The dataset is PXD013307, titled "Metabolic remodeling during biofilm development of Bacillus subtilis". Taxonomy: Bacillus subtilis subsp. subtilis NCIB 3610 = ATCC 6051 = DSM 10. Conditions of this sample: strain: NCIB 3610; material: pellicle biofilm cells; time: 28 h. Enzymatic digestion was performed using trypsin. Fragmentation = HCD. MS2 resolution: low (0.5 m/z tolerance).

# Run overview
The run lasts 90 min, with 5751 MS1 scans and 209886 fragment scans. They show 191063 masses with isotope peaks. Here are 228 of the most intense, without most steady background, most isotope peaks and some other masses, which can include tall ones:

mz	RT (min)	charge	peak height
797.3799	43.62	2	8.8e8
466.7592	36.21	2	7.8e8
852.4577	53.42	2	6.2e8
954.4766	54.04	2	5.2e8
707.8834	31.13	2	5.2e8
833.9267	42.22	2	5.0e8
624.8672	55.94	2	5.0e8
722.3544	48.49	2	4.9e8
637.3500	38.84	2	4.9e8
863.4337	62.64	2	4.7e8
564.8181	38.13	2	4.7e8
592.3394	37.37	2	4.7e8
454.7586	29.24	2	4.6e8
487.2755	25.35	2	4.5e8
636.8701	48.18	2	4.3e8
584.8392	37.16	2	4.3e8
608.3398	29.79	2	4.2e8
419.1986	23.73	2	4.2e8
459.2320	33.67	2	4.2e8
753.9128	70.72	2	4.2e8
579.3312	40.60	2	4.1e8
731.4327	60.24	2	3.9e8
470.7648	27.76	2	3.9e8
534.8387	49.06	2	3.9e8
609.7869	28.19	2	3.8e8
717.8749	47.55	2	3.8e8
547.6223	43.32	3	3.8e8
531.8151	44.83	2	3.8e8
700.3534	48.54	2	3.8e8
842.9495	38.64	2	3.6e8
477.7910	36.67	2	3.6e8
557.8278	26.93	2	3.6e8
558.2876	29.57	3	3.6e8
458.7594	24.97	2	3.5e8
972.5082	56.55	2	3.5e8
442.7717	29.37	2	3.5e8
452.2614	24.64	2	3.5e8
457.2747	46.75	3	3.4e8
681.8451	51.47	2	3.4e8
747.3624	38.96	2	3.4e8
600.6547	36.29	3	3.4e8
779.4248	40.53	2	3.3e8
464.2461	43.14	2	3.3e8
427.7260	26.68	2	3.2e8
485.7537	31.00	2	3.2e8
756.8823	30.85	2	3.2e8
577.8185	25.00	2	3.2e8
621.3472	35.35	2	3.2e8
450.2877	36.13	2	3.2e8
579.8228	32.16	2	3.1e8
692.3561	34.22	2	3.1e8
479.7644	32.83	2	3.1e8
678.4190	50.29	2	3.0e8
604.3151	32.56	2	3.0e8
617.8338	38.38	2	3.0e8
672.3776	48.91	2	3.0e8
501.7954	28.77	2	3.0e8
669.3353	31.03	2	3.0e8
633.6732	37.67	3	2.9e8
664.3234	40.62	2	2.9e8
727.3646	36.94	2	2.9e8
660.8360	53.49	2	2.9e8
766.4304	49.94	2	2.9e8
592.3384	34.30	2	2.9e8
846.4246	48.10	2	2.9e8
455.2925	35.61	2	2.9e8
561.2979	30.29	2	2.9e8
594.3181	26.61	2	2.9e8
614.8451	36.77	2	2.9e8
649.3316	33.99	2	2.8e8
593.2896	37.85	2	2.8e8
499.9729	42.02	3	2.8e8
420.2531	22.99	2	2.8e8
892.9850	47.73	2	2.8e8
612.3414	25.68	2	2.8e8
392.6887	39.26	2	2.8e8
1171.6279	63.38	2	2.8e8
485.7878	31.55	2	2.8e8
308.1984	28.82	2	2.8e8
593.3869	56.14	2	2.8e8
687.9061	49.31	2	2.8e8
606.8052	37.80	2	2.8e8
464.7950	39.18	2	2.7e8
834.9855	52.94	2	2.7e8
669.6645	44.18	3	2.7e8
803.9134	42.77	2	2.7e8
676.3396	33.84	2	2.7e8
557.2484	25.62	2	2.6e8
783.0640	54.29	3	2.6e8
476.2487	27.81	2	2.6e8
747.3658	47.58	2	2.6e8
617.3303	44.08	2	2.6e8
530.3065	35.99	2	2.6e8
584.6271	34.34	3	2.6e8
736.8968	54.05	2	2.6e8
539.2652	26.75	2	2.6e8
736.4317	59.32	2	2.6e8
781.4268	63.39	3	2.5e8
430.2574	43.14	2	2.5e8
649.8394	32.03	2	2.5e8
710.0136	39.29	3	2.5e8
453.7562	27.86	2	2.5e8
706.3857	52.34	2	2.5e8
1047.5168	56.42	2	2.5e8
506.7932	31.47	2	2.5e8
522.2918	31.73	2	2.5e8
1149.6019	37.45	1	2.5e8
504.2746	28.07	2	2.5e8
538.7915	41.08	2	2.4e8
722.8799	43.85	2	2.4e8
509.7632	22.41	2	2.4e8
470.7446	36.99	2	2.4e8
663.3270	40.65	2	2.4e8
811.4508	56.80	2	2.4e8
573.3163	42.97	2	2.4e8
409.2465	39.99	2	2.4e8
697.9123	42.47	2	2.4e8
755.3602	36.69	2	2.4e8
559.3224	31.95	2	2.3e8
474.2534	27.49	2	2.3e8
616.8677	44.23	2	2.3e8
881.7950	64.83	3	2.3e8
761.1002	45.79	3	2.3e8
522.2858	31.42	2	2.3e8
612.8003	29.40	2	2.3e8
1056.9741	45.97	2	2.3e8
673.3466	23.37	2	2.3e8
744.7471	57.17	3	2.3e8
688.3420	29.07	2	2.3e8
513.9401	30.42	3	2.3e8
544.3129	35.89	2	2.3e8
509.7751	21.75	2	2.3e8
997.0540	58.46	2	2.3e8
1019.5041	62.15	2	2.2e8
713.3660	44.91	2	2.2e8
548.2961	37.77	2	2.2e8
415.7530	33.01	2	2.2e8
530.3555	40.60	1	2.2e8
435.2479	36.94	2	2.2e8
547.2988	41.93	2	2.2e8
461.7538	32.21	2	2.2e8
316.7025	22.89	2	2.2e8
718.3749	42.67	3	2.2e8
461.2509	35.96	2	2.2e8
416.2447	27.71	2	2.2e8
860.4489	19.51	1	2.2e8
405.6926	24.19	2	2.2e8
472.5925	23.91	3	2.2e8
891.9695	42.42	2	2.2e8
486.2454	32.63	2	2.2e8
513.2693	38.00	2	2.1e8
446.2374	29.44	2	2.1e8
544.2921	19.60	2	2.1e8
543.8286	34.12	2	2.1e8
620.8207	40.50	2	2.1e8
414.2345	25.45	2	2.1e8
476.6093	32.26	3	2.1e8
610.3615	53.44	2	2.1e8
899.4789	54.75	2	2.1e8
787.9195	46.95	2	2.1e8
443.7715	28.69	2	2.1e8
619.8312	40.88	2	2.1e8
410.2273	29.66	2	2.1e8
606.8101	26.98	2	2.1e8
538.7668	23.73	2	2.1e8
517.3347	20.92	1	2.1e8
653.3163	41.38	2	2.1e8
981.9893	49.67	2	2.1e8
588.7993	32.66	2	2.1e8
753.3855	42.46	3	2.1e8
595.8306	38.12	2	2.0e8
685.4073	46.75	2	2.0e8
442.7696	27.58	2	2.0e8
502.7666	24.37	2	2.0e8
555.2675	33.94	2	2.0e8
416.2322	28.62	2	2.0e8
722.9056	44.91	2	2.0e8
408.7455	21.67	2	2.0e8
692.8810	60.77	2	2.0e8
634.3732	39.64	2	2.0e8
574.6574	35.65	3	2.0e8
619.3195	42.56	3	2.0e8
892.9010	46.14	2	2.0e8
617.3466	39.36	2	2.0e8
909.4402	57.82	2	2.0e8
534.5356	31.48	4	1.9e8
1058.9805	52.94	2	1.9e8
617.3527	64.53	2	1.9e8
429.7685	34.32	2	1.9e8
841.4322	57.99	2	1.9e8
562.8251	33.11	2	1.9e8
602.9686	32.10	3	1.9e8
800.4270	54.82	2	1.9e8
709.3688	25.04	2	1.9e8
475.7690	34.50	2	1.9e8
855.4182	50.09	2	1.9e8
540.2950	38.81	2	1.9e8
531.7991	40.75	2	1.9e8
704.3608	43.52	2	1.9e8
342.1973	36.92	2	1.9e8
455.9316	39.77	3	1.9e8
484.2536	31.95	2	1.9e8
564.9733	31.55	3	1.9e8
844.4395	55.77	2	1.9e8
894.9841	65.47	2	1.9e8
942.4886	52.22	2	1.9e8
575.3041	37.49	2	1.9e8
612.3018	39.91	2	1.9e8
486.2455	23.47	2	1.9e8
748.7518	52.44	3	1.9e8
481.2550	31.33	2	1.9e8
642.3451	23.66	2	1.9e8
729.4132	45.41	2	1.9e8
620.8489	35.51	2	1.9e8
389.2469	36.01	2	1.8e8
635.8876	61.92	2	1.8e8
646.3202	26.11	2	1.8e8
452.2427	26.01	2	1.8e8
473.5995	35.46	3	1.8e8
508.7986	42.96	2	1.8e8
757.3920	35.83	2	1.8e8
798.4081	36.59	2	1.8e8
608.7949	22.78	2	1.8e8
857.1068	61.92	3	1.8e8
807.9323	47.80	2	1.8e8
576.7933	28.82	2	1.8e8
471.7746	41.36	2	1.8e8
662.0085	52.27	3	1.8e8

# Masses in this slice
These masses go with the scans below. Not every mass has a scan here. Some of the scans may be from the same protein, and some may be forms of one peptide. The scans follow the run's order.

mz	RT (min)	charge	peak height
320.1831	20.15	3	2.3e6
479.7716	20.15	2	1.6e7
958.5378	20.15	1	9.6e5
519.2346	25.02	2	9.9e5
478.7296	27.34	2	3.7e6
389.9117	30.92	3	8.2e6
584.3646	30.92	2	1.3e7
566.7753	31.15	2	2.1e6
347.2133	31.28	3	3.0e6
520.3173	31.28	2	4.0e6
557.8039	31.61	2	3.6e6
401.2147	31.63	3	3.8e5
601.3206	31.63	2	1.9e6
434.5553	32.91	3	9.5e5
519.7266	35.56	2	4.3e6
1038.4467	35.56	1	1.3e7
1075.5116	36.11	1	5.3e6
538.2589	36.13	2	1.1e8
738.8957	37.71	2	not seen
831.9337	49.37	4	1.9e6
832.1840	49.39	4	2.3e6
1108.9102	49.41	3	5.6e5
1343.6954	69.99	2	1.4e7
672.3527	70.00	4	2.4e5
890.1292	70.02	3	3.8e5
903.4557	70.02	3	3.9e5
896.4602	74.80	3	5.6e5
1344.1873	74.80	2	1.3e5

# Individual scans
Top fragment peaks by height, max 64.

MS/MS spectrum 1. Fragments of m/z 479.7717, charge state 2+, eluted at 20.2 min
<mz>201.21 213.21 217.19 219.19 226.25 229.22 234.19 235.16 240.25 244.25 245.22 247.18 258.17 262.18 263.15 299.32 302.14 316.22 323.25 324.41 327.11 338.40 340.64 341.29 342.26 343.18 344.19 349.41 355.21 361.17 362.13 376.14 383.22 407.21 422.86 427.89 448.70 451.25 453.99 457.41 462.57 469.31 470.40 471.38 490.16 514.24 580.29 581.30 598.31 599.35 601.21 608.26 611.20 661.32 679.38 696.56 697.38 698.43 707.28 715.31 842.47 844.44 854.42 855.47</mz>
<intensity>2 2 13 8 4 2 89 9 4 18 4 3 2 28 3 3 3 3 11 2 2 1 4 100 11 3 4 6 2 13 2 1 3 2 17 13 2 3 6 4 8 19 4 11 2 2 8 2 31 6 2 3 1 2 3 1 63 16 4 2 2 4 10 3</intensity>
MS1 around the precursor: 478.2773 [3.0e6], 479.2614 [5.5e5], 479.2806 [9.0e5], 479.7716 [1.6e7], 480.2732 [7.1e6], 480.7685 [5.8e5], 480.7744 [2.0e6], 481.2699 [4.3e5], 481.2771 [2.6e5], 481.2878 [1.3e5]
Peak identities: {"y(2)-H2O": 226.25, "a(2)": 234.19, "y(2)": 244.25, "b(2)": 262.18, "y(3)-H2O": 323.25, "y(3)": 341.29, "b(3)-NH3": 344.19, "b(3)": 361.17, "b(3) M+1": 362.13, "y(7)++": 422.86, "y(4)-H2O": 451.25, "y(4)": 469.31, "y(4) M+1": 470.40, "y(5)-H2O": 580.29, "y(5)": 598.31, "y(5) M+1": 599.35, "y(6)-H2O": 679.38, "y(6)": 697.38, "y(6) M+1": 698.43, "y(7)": 844.44}
Interpretation: NFVEKPPK
Confidence in the match: very high

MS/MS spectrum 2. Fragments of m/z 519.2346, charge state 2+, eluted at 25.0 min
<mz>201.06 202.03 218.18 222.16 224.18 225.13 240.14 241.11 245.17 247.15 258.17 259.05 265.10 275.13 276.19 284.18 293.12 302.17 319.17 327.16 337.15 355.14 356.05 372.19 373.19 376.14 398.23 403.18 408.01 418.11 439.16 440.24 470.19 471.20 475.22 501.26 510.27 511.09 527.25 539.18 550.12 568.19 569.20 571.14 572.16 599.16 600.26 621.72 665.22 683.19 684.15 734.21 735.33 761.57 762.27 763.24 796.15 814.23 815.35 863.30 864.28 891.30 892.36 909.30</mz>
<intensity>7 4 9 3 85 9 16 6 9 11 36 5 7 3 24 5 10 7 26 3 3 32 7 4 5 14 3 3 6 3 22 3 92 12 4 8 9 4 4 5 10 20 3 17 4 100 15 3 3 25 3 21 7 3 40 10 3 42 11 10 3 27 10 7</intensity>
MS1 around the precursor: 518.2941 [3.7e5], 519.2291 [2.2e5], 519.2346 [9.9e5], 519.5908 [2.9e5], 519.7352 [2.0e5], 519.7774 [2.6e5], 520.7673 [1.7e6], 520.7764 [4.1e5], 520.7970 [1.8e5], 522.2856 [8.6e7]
Peak identities: none
Interpretation: no peptide assigned

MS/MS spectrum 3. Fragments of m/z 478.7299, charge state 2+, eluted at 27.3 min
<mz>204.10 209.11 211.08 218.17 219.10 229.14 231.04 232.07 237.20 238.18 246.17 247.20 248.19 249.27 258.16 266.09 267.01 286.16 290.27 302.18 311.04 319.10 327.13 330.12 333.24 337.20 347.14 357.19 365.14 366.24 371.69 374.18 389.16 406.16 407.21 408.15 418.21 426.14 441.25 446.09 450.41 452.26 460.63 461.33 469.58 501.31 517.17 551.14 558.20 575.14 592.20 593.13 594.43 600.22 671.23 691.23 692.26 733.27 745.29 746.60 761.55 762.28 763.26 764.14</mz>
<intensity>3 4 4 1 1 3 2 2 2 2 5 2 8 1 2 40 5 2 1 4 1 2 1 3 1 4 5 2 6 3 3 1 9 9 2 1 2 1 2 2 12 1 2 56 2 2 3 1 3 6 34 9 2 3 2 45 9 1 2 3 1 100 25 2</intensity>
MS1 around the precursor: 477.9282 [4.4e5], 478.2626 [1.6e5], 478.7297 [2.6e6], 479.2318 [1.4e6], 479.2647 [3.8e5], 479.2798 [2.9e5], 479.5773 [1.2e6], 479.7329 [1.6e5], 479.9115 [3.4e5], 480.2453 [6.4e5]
Peak identities: {"y(2)-NH3": 229.14, "y(2)": 246.17, "b(3)-H2O": 248.19, "b(3)": 266.09, "b(4)-H2O": 347.14, "b(4)": 365.14, "y(3)-NH3": 389.16, "y(3)": 406.16, "y(3) M+1": 407.21, "y(7)++": 450.41, "y(4)-NH3": 575.14, "y(4)": 592.20, "y(4) M+1": 593.13, "y(5)": 691.23, "y(5) M+1": 692.26, "y(6)-NH3": 745.29, "y(6)": 762.28, "y(6) M+1": 763.26}
Interpretation: GHAVWC[Carbamidomethyl]AR
Confidence in the match: very high

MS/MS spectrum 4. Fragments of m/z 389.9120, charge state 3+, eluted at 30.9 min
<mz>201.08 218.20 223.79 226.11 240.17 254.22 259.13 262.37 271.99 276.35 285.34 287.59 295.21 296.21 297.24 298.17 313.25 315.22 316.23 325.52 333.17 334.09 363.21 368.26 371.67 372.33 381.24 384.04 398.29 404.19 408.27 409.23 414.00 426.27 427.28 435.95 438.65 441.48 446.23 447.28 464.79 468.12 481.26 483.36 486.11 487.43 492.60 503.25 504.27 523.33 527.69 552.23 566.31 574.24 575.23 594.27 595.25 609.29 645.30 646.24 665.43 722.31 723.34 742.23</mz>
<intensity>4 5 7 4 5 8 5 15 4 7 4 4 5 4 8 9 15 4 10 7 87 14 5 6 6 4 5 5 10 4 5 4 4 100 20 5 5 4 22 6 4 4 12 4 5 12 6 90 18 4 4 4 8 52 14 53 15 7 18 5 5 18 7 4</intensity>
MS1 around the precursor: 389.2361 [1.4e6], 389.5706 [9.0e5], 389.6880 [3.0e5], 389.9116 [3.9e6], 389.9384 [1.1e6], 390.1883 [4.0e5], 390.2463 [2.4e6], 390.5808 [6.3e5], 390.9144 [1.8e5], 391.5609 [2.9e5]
Peak identities: {"y(2)-NH3": 259.13, "b(5)++": 262.37, "y(6)++": 287.59, "b(3)-H2O": 295.21, "b(6)++": 298.17, "b(3)": 313.25, "y(3)": 333.17, "y(8)++": 371.67, "a(4)": 398.29, "b(4)-H2O": 408.27, "b(4)": 426.27, "b(4) M+1": 427.28, "y(4)": 446.23, "y(4) M+1": 447.28, "y(5)": 503.25, "y(5) M+1": 504.27, "b(5)": 523.33, "y(6)": 574.24, "y(6) M+1": 575.23, "b(6)": 594.27, "b(6) M+1": 595.25, "y(7)": 645.30, "y(7) M+1": 646.24, "b(7)": 665.43, "b(8)": 722.31, "b(8) M+1": 723.34}
Interpretation: KAIIPAAGLGTR
Confidence in the match: very high

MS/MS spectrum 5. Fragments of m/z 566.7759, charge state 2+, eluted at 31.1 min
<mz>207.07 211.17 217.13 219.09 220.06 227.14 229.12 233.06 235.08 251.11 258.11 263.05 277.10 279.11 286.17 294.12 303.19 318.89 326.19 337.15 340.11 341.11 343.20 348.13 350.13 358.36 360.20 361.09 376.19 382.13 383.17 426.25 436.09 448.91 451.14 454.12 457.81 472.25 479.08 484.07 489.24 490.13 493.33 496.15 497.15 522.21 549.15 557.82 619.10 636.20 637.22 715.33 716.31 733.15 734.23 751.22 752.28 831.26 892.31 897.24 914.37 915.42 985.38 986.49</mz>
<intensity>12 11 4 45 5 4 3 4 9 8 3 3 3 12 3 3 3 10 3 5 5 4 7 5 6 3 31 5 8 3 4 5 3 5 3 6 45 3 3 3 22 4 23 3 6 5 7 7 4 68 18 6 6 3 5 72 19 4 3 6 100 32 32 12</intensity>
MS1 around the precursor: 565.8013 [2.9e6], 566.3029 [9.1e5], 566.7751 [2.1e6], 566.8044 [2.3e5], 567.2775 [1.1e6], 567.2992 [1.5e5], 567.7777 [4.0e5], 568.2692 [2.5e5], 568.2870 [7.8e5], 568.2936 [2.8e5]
Peak identities: {"b(2)": 219.09, "y(2)-NH3": 286.17, "y(2)": 303.19, "y(5)++": 318.89, "y(3)-NH3": 343.20, "y(3)": 360.20, "y(3) M+1": 361.09, "b(3)": 382.13, "y(7)++": 457.81, "y(4)-NH3": 472.25, "b(4)-H2O": 479.08, "y(4)": 489.24, "y(4) M+1": 490.13, "y(8)++": 493.33, "b(4)": 497.15, "y(5)": 636.20, "y(5) M+1": 637.22, "y(6)": 751.22, "y(6) M+1": 752.28, "y(7)": 914.37, "y(7) M+1": 915.42, "y(8)": 985.38, "y(8) M+1": 986.49}
Interpretation: FAYDFEGKR
Confidence in the match: very high

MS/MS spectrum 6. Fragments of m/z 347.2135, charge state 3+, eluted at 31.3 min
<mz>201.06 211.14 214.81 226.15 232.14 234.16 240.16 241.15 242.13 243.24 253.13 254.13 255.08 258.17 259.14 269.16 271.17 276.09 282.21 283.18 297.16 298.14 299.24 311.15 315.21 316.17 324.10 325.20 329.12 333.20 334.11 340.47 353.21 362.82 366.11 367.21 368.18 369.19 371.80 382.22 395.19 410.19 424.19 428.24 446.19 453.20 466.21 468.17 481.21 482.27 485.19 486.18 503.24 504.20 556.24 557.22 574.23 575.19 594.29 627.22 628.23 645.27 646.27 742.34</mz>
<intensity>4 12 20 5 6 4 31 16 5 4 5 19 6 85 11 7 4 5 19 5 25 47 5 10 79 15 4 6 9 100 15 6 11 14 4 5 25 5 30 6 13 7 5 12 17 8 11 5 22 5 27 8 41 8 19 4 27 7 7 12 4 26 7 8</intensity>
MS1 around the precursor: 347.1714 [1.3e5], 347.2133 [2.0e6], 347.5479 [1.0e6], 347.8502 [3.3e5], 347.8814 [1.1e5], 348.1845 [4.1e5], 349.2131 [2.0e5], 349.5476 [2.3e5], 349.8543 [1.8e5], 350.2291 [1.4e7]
Relative to scan 4, this peptide measures about 128.10 Da lighter. The peaks in common include scan 4's y(3), y(4), y(5), y(6), y(7) and y(8)++. Shifted by that mass: scan 4's b(4) to 298.14 (b(3) here), b(5) to 395.19 (b(4) here), b(6) to 466.21 (b(5) here), b(8) to 594.29 (b(7) here).
Peak identities: {"b(6)++": 269.16, "y(2)": 276.09, "b(3)": 298.14, "y(3)": 333.20, "y(8)-H2O++": 362.82, "y(8)++": 371.80, "b(4)": 395.19, "y(9)++ or y(4)-H2O": 428.24, "y(4)": 446.19, "b(5)": 466.21, "y(10)++ or y(5)-H2O": 485.19, "y(5)": 503.24, "y(5) M+1": 504.20, "y(6)-H2O": 556.24, "y(6)": 574.23, "y(6) M+1": 575.19, "b(7)": 594.29, "y(7)": 645.27, "y(7) M+1": 646.27, "y(8)": 742.34}
Interpretation: AIIPAAGLGTR
Confidence in the match: very high

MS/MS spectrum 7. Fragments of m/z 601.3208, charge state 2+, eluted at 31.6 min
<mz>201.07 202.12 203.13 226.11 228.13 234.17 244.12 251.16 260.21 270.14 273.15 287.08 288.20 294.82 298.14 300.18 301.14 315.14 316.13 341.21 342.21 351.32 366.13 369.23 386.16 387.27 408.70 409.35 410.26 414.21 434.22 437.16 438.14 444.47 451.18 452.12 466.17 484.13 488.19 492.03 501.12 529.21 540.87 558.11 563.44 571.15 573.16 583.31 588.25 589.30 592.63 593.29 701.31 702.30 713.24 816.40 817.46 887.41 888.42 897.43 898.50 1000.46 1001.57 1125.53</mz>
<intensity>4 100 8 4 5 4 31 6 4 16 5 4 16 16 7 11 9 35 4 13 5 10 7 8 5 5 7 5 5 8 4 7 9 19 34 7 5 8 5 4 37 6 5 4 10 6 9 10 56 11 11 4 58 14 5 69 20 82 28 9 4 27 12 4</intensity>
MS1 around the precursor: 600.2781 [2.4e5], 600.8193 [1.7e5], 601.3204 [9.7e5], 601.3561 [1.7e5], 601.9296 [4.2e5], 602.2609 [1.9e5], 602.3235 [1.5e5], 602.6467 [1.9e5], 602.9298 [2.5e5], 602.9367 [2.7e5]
Peak identities: {"b(2)": 202.12, "y(2)-H2O": 270.14, "a(3)": 287.08, "y(2)": 288.20, "b(3)-NH3": 298.14, "b(3)": 315.14, "y(5)++": 351.32, "b(4)-NH3": 369.23, "b(4)": 386.16, "y(6)++": 408.70, "y(3)-NH3": 434.22, "y(7)++": 444.47, "y(3)": 451.18, "y(3) M+1": 452.12, "b(5)-NH3": 484.13, "b(5)": 501.12, "y(4)-NH3": 571.15, "y(4)": 588.25, "y(4) M+1": 589.30, "y(5)": 701.31, "y(5) M+1": 702.30, "y(6)": 816.40, "y(6) M+1": 817.46, "y(7)": 887.41, "y(7) M+1": 888.42, "b(8)-NH3": 897.43, "b(8)-NH3 M+1": 898.50, "y(8)": 1000.46, "y(8) M+1": 1001.57}
Interpretation: SNLADIHYIR
Confidence in the match: very high

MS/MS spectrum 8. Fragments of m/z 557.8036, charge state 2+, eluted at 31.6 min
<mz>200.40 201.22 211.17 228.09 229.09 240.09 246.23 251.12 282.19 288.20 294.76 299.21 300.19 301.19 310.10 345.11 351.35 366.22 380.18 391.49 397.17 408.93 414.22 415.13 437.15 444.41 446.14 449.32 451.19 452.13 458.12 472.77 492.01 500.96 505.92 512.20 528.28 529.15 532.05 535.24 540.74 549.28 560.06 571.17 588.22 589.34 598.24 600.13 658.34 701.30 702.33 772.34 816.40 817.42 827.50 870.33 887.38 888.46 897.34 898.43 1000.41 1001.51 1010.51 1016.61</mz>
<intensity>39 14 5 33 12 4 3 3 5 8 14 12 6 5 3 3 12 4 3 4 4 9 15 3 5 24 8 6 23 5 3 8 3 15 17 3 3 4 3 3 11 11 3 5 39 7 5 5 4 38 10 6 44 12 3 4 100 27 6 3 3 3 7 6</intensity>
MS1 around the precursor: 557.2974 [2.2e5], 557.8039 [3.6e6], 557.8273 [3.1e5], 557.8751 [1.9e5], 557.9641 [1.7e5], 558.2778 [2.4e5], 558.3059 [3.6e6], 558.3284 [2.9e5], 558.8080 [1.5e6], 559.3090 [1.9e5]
Relative to scan 7, this peptide measures about 87.03 Da lighter. The two peak together, so the shorter may have broken off the longer in the ion source. Recurring here: that scan's y(4), y(5), y(5)++, y(6), y(6)++, y(7), y(7)++ and y(8). Shifted by that mass: that scan's b(3) to 228.09 (b(2) here), b(4) to 299.21 (b(3) here), b(5) to 414.22 (b(4) here).
Peak identities: {"b(2)-NH3": 211.17, "b(2)": 228.09, "b(3)-NH3": 282.19, "y(2)": 288.20, "y(4)++": 294.76, "b(3)": 299.21, "y(5)++": 351.35, "b(4)-NH3": 397.17, "y(6)++": 408.93, "b(4)": 414.22, "b(4) M+1": 415.13, "y(7)++": 444.41, "y(3)": 451.19, "y(3) M+1": 452.13, "y(8)++": 500.96, "y(4)-NH3": 571.17, "y(4)": 588.22, "y(4) M+1": 589.34, "y(5)": 701.30, "y(5) M+1": 702.33, "y(6)": 816.40, "y(6) M+1": 817.42, "b(7)": 827.50, "y(7)-NH3": 870.33, "y(7)": 887.38, "y(7) M+1": 888.46, "y(8)": 1000.41}
Interpretation: NLADIHYIR
Confidence in the match: very high

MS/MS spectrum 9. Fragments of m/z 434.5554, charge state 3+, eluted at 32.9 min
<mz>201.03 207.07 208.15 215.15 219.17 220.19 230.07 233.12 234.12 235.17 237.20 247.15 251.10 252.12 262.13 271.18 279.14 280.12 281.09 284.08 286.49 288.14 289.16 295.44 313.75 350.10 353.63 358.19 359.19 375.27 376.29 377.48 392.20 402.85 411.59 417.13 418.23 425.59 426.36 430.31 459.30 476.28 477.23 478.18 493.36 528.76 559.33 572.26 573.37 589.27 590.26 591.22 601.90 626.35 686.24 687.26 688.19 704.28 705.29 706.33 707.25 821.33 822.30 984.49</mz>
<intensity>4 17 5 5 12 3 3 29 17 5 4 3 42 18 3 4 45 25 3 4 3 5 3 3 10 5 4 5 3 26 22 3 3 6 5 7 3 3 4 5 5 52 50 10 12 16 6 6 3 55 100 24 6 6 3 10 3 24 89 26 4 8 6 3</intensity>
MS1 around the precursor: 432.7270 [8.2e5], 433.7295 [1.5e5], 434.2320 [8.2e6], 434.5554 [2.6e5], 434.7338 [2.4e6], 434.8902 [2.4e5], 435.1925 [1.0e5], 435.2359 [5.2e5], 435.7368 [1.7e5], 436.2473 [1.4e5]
Peak identities: none
Interpretation: no peptide assigned

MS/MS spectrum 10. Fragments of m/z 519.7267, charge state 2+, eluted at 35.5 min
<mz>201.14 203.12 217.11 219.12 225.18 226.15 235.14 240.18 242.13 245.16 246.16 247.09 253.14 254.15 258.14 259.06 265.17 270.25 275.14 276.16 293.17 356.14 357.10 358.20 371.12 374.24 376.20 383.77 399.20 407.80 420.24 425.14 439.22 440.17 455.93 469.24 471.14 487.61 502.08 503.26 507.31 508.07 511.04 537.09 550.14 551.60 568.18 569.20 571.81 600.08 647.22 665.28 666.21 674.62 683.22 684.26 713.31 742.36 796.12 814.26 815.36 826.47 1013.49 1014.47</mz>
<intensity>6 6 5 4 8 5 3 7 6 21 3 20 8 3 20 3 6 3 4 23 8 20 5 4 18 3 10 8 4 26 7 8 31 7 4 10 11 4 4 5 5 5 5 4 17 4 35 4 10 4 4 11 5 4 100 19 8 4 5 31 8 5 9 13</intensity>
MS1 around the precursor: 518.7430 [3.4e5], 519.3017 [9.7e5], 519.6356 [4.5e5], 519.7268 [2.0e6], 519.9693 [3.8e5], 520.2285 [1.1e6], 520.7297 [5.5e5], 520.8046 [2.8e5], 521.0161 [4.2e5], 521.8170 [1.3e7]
Peak identities: {"b(2)": 225.18, "y(2)-H2O": 258.14, "y(2)": 276.16, "b(3)": 356.14, "b(3) M+1": 357.10, "y(6)++": 407.80, "y(3)": 439.22, "y(3) M+1": 440.17, "b(4)": 471.14, "y(4)-H2O": 550.14, "y(4)": 568.18, "y(4) M+1": 569.20, "y(5)-H2O": 665.28, "y(5)": 683.22, "y(5) M+1": 684.26, "y(6)": 814.26, "y(6) M+1": 815.36}
Interpretation: [Gln->pyro-Glu]-QLMDEYEK
Confidence in the match: very high

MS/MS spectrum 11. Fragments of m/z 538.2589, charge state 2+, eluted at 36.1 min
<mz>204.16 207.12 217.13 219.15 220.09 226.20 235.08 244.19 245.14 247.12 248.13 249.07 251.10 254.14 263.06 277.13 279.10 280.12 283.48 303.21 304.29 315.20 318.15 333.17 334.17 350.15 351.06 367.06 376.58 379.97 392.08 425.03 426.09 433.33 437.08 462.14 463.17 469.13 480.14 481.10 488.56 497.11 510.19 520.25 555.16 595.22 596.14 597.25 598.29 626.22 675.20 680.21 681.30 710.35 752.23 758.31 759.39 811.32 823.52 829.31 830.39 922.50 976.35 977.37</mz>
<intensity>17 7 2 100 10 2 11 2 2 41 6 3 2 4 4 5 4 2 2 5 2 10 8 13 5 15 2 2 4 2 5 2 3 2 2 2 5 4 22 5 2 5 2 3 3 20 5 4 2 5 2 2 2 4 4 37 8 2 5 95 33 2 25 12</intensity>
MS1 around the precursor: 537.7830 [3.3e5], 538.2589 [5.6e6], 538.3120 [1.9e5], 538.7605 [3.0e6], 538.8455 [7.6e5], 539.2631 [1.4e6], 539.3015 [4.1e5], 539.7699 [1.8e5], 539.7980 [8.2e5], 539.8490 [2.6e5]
Peak identities: {"y(2)": 204.16, "a(2)": 219.15, "b(2)": 247.12, "y(3)-H2O": 315.20, "b(3)": 318.15, "y(3)": 333.17, "y(4)-H2O": 462.14, "y(4)": 480.14, "y(5)": 595.22, "y(6)": 758.31, "y(6) M+1": 759.39, "y(7)-H2O": 811.32, "y(7)": 829.31, "y(7) M+1": 830.39, "y(8)": 976.35, "y(8) M+1": 977.37}
Interpretation: VFAYDFEGK
Confidence in the match: very high

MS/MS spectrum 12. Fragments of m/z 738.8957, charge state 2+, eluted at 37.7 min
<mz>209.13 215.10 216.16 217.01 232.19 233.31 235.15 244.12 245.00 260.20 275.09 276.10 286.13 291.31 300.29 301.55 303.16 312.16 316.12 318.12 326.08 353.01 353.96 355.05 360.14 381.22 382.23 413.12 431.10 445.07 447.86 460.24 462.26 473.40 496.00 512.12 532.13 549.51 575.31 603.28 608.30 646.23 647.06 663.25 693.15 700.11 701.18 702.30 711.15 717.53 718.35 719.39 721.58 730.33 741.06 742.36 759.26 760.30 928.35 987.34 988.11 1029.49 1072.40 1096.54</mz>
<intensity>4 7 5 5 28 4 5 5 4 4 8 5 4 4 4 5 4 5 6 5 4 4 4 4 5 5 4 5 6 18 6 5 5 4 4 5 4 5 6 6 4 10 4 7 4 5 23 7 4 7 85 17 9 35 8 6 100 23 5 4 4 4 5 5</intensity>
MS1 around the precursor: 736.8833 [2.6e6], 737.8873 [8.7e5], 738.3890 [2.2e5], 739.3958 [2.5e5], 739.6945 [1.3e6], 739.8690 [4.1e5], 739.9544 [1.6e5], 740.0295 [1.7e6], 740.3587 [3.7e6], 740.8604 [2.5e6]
Peak identities: {"y(2)-NH3": 215.10, "y(2)": 232.19, "b(2)-NH3": 303.16, "b(3)-NH3": 360.14, "y(4)-NH3": 431.10, "a(4)": 462.26, "y(5)-NH3": 532.13, "a(5)": 575.31, "b(5)": 603.28, "b(6)-NH3": 701.18, "b(6)-NH3 M+1": 702.30, "b(6)": 718.35, "b(6) M+1": 719.39, "y(7)-NH3": 742.36, "y(7)": 759.26, "y(7) M+1": 760.30, "b(8)": 928.35, "y(9)": 987.34, "b(9)": 1029.49}
Interpretation: RYGIIDPLTSEGR
Confidence in the match: very high

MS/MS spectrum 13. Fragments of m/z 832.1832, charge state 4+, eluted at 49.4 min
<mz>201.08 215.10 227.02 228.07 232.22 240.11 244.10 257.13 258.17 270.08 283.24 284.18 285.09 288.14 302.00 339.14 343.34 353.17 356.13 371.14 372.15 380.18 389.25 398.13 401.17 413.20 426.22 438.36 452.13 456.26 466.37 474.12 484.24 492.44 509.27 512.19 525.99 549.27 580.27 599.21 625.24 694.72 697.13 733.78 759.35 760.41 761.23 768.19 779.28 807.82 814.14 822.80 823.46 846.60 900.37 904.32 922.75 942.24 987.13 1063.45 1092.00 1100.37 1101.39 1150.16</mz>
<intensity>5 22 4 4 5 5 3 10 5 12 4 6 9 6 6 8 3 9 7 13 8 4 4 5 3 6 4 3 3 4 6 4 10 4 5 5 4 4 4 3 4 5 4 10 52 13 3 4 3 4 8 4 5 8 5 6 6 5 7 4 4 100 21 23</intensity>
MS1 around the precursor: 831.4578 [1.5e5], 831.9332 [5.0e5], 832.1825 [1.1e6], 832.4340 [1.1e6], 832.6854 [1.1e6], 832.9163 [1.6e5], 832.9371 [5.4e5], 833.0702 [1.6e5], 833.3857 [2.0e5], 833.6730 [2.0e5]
Peak identities: none
Interpretation: unassigned

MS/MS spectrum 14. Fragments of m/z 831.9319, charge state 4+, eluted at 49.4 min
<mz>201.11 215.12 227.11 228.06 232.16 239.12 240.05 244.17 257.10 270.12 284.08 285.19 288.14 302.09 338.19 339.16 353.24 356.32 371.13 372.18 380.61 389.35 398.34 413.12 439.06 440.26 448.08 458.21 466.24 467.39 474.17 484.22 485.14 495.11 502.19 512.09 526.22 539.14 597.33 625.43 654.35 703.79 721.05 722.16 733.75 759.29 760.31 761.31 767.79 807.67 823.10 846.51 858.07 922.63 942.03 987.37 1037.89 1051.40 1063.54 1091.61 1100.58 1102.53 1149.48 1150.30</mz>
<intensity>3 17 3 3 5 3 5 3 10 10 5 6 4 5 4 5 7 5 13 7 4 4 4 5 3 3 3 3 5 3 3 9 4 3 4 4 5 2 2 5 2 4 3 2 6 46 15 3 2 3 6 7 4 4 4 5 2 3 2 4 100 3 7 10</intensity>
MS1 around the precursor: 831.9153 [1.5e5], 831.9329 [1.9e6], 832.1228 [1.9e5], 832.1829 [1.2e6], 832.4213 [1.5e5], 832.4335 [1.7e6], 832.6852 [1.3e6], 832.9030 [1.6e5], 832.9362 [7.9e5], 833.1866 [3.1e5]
Relative to scan 12, this peptide measures about 1847.92 Da heavier. Recurring here: scan 12's y(2), y(7) and y(9).
Peak identities: {"b(2)": 215.12, "y(2)": 232.16, "b(3)-H2O": 284.08, "b(3)": 302.09, "b(4)-H2O": 371.13, "y(4)": 448.08, "b(5)-H2O": 484.22, "b(5)-H2O M+1": 485.14, "b(5)": 502.19, "b(6)-H2O": 597.33, "b(7)-H2O": 654.35, "y(7)": 759.29, "y(7) M+1": 760.31, "y(15)++": 858.07, "y(9)": 987.37, "y(10)": 1100.58, "y(20)++": 1149.48}
Interpretation: TLSSIIGVQQVPEEETHRYGIIDPLTSEGR
Confidence in the match: very high

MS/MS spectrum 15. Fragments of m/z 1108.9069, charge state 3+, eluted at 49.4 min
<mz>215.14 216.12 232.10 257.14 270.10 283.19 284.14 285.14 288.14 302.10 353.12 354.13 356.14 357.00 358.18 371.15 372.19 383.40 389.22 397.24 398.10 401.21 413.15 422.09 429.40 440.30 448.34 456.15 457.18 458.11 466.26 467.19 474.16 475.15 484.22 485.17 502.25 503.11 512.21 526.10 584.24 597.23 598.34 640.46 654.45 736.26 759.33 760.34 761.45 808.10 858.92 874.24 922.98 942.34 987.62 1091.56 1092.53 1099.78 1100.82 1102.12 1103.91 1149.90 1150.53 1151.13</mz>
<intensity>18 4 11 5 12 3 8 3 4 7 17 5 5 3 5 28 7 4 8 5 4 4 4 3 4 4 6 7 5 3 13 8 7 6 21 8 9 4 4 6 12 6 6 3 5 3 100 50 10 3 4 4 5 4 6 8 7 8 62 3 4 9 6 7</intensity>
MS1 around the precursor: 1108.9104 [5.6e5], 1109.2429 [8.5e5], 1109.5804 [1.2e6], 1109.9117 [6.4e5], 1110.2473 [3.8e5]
The same neutral mass as scan 14, at another charge and at about the same time. Shared peaks include that scan's b(2), b(3), b(5), y(2), y(7) and y(20)++.
Peak identities: {"b(2)": 215.14, "y(2)": 232.10, "b(3)-H2O": 284.14, "b(3)": 302.10, "b(4)-H2O": 371.15, "b(4)-H2O M+1": 372.19, "b(4)": 389.22, "b(5)-H2O": 484.22, "b(5)-H2O M+1": 485.17, "b(5)": 502.25, "b(5) M+1": 503.11, "y(7)": 759.33, "y(7) M+1": 760.34, "y(19)++": 1099.78, "y(20)++": 1149.90}
Interpretation: TLSSIIGVQQVPEEETHRYGIIDPLTSEGR
Confidence in the match: high

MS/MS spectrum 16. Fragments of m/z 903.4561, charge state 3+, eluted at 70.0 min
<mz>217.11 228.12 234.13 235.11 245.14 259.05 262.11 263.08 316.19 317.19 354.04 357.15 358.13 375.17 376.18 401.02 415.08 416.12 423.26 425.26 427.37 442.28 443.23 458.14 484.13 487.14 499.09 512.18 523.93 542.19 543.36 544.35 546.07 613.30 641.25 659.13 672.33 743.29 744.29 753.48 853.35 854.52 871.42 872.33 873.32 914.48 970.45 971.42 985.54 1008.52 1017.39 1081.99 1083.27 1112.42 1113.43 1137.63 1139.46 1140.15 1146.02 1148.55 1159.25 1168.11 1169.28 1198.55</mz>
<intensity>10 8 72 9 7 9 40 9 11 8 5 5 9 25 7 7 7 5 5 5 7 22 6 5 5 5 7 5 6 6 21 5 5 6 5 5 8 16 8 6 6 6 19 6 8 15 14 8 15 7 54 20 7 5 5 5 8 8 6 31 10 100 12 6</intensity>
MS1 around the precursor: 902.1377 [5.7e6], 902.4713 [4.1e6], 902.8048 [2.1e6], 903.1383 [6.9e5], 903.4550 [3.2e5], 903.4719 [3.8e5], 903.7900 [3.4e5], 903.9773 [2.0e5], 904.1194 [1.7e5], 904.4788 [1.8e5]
Peak identities: {"a(2)": 234.13, "b(2)-NH3": 245.14, "b(2)": 262.11, "b(3)-H2O": 357.15, "b(3)-NH3": 358.13, "b(3)": 375.17, "b(3) M+1": 376.18, "y(4)-NH3": 425.26, "y(4)": 442.28, "y(4) M+1": 443.23, "y(5)": 543.36, "y(5) M+1": 544.35, "y(6)": 672.33, "y(7)": 743.29, "y(7) M+1": 744.29, "y(14)++": 753.48, "y(8)-H2O": 853.35, "y(8)": 871.42, "y(8) M+1": 872.33, "y(9)": 970.45, "y(9) M+1": 971.42, "y(19)++": 1017.39, "y(20)++": 1081.99, "y(11)": 1198.55}
Interpretation: NFIGDEPFAVLLGDDIVQAETPGLR and a sodium ion in place of a proton (+21.982 Da), position not fixed by the fragments
Confidence in the match: high

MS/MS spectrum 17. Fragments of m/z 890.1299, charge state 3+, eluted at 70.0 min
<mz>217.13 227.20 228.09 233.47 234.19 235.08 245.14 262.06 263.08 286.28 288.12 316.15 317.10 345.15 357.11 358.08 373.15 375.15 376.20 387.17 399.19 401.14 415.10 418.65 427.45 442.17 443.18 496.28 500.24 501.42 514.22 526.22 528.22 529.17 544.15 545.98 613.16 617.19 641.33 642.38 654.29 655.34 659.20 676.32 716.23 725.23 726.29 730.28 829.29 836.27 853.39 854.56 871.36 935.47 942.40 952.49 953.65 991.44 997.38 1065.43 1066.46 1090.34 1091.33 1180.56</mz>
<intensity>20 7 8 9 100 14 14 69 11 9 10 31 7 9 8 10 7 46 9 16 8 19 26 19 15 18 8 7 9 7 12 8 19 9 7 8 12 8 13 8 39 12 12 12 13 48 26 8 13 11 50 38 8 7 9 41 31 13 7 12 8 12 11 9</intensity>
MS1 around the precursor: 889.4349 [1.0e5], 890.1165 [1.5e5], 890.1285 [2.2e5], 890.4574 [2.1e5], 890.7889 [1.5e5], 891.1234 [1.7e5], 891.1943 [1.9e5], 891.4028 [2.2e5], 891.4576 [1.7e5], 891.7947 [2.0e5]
Compared with scan 16, the neutral mass is about 39.98 Da lighter. Recurring here: scan 16's b(2), b(3) and y(4).
Peak identities: {"a(2)": 234.19, "b(2)-NH3": 245.14, "b(2)": 262.06, "y(2)": 288.12, "y(3)": 345.15, "b(3)-H2O": 357.11, "b(3)-NH3": 358.08, "b(3)": 375.15, "b(3) M+1": 376.20, "b(4)-NH3": 415.10, "y(8)++": 427.45, "y(4)": 442.17, "b(9)++": 496.28, "y(6)": 654.29, "y(6) M+1": 655.34, "b(6)-NH3 or b(12)++": 659.20, "b(6)": 676.32, "y(7)": 725.23, "y(7) M+1": 726.29, "y(8)": 853.39, "y(9)-NH3": 935.47, "y(9)": 952.49, "y(9) M+1": 953.65, "b(9)": 991.44, "y(10)": 1065.43, "y(10) M+1": 1066.46, "b(10)": 1090.34, "y(11)": 1180.56}
Interpretation: NFIGDEPFAVLLGDDIVQAET[Dehydrated]PGLR
Confidence in the match: moderate
Could also be: NFIGDEPFAVLLGDDIVQAE[Dehydrated]TPGLR (very low)
The doubt is over which residue is modified.

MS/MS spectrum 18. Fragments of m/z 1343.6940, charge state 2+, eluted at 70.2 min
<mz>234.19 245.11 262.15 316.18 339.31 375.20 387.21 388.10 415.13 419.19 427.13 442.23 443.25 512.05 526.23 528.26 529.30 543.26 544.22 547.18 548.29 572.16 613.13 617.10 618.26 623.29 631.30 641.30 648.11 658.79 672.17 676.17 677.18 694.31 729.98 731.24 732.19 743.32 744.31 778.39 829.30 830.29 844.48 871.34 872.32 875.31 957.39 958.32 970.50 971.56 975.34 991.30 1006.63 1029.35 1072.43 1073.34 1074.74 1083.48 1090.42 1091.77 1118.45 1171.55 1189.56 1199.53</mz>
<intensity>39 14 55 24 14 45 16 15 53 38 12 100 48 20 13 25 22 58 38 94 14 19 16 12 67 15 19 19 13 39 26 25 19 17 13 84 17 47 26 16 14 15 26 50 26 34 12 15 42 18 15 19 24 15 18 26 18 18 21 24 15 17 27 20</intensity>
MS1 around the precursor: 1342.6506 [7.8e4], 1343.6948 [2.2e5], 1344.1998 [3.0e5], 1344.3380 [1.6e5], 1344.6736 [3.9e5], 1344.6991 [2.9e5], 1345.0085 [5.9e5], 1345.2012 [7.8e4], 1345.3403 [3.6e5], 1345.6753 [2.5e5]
Relative to scan 16, this peptide measures about 21.97 Da lighter. Shared peaks include that scan's b(2), b(3), y(4), y(5), y(6), y(7), y(8) and y(9).
Peak identities: {"a(2)": 234.19, "b(2)-NH3": 245.11, "b(2)": 262.15, "b(3)": 375.20, "b(4)-NH3": 415.13, "y(4)": 442.23, "y(5)-NH3": 526.23, "y(5)": 543.26, "b(5)": 547.18, "b(5) M+1": 548.29, "y(6)": 672.17, "b(6)": 676.17, "y(7)": 743.32, "y(7) M+1": 744.31, "y(8)": 871.34, "y(8) M+1": 872.32, "y(9)": 970.50, "y(9) M+1": 971.56, "b(9)": 991.30, "b(10)-H2O": 1072.43, "b(10)-NH3": 1073.34, "y(10)": 1083.48, "b(10)": 1090.42}
Interpretation: NFIGDEPFAVLLGDDIVQAETPGLR
Confidence in the match: very high

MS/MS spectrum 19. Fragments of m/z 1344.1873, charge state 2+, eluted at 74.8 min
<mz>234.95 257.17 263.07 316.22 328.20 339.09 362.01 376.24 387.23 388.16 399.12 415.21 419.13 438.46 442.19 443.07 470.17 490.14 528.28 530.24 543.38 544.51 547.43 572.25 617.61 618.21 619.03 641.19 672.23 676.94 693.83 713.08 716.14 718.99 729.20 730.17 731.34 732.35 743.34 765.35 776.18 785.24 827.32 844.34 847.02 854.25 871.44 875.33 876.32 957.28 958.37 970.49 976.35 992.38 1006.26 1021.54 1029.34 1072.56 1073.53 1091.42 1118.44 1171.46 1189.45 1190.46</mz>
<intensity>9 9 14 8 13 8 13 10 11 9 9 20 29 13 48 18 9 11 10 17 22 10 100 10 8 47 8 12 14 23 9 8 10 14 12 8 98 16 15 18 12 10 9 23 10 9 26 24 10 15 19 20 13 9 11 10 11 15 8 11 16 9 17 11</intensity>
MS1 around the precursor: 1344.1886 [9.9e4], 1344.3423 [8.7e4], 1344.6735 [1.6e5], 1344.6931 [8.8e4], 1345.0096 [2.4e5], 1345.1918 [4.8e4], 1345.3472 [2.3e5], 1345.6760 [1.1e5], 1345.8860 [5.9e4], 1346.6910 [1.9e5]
Compared with scan 18, the neutral mass is about 0.99 Da heavier. The peaks in common include scan 18's y(4), y(5), y(6), y(7), y(8) and y(9).
Peak identities: {"b(2)": 263.07, "b(3)": 376.24, "b(4)-H2O": 415.21, "y(4)": 442.19, "y(4) M+1": 443.07, "b(5)-H2O": 530.24, "y(5)": 543.38, "y(5) M+1": 544.51, "y(6)": 672.23, "y(7)": 743.34, "y(8)": 871.44, "y(9)": 970.49, "b(9)": 992.38, "b(10)": 1091.42}
Interpretation: N[Deamidated]FIGDEPFAVLLGDDIVQAETPGLR
Confidence in the match: very high

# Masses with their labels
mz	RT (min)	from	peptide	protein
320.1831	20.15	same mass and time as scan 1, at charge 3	NFVEKPPK	gtaB
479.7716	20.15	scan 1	NFVEKPPK	gtaB
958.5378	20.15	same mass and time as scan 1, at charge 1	NFVEKPPK	gtaB
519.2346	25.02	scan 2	unassigned	-
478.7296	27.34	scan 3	GHAVWC[Carbamidomethyl]AR	gtaB
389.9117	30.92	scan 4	KAIIPAAGLGTR	gtaB
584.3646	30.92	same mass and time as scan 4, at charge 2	KAIIPAAGLGTR	gtaB
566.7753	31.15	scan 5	FAYDFEGKR	gtaB
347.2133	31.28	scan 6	AIIPAAGLGTR	gtaB
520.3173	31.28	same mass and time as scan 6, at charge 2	AIIPAAGLGTR	gtaB
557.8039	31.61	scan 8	NLADIHYIR	gtaB
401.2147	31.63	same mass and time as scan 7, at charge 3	SNLADIHYIR	gtaB
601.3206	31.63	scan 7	SNLADIHYIR	gtaB
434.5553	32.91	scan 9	unassigned	-
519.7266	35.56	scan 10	[Gln->pyro-Glu]-QLMDEYEK	gtaB
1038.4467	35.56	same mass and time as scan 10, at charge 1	[Gln->pyro-Glu]-QLMDEYEK	gtaB
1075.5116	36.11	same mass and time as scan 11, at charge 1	VFAYDFEGK	gtaB
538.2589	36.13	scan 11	VFAYDFEGK	gtaB
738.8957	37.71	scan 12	RYGIIDPLTSEGR	gtaB
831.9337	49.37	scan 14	TLSSIIGVQQVPEEETHRYGIIDPLTSEGR	gtaB
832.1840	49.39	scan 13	unassigned	-
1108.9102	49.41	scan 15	TLSSIIGVQQVPEEETHRYGIIDPLTSEGR	gtaB
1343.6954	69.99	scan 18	NFIGDEPFAVLLGDDIVQAETPGLR	gtaB
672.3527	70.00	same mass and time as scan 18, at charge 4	NFIGDEPFAVLLGDDIVQAETPGLR	gtaB
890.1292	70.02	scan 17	NFIGDEPFAVLLGDDIVQAET[Dehydrated]PGLR (site uncertain)	gtaB
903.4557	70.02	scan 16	NFIGDEPFAVLLGDDIVQAETPGLR plus a sodium ion in place of a proton (+21.982 Da), site not determined	gtaB
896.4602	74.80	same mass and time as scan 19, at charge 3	N[Deamidated]FIGDEPFAVLLGDDIVQAETPGLR	gtaB
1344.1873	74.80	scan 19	N[Deamidated]FIGDEPFAVLLGDDIVQAETPGLR	gtaB

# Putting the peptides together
- Scans 1, 3, 4, 5, 6, 7, 8, 10, 11, 12, 14, 15, 16, 17, 18 and 19: 12 peptides of UTP--glucose-1-phosphate uridylyltransferase (gtaB, Q05852). These scans cover residues 6-17, 94-103, 111-181, 187-194 and 243-252 of its 292 residues.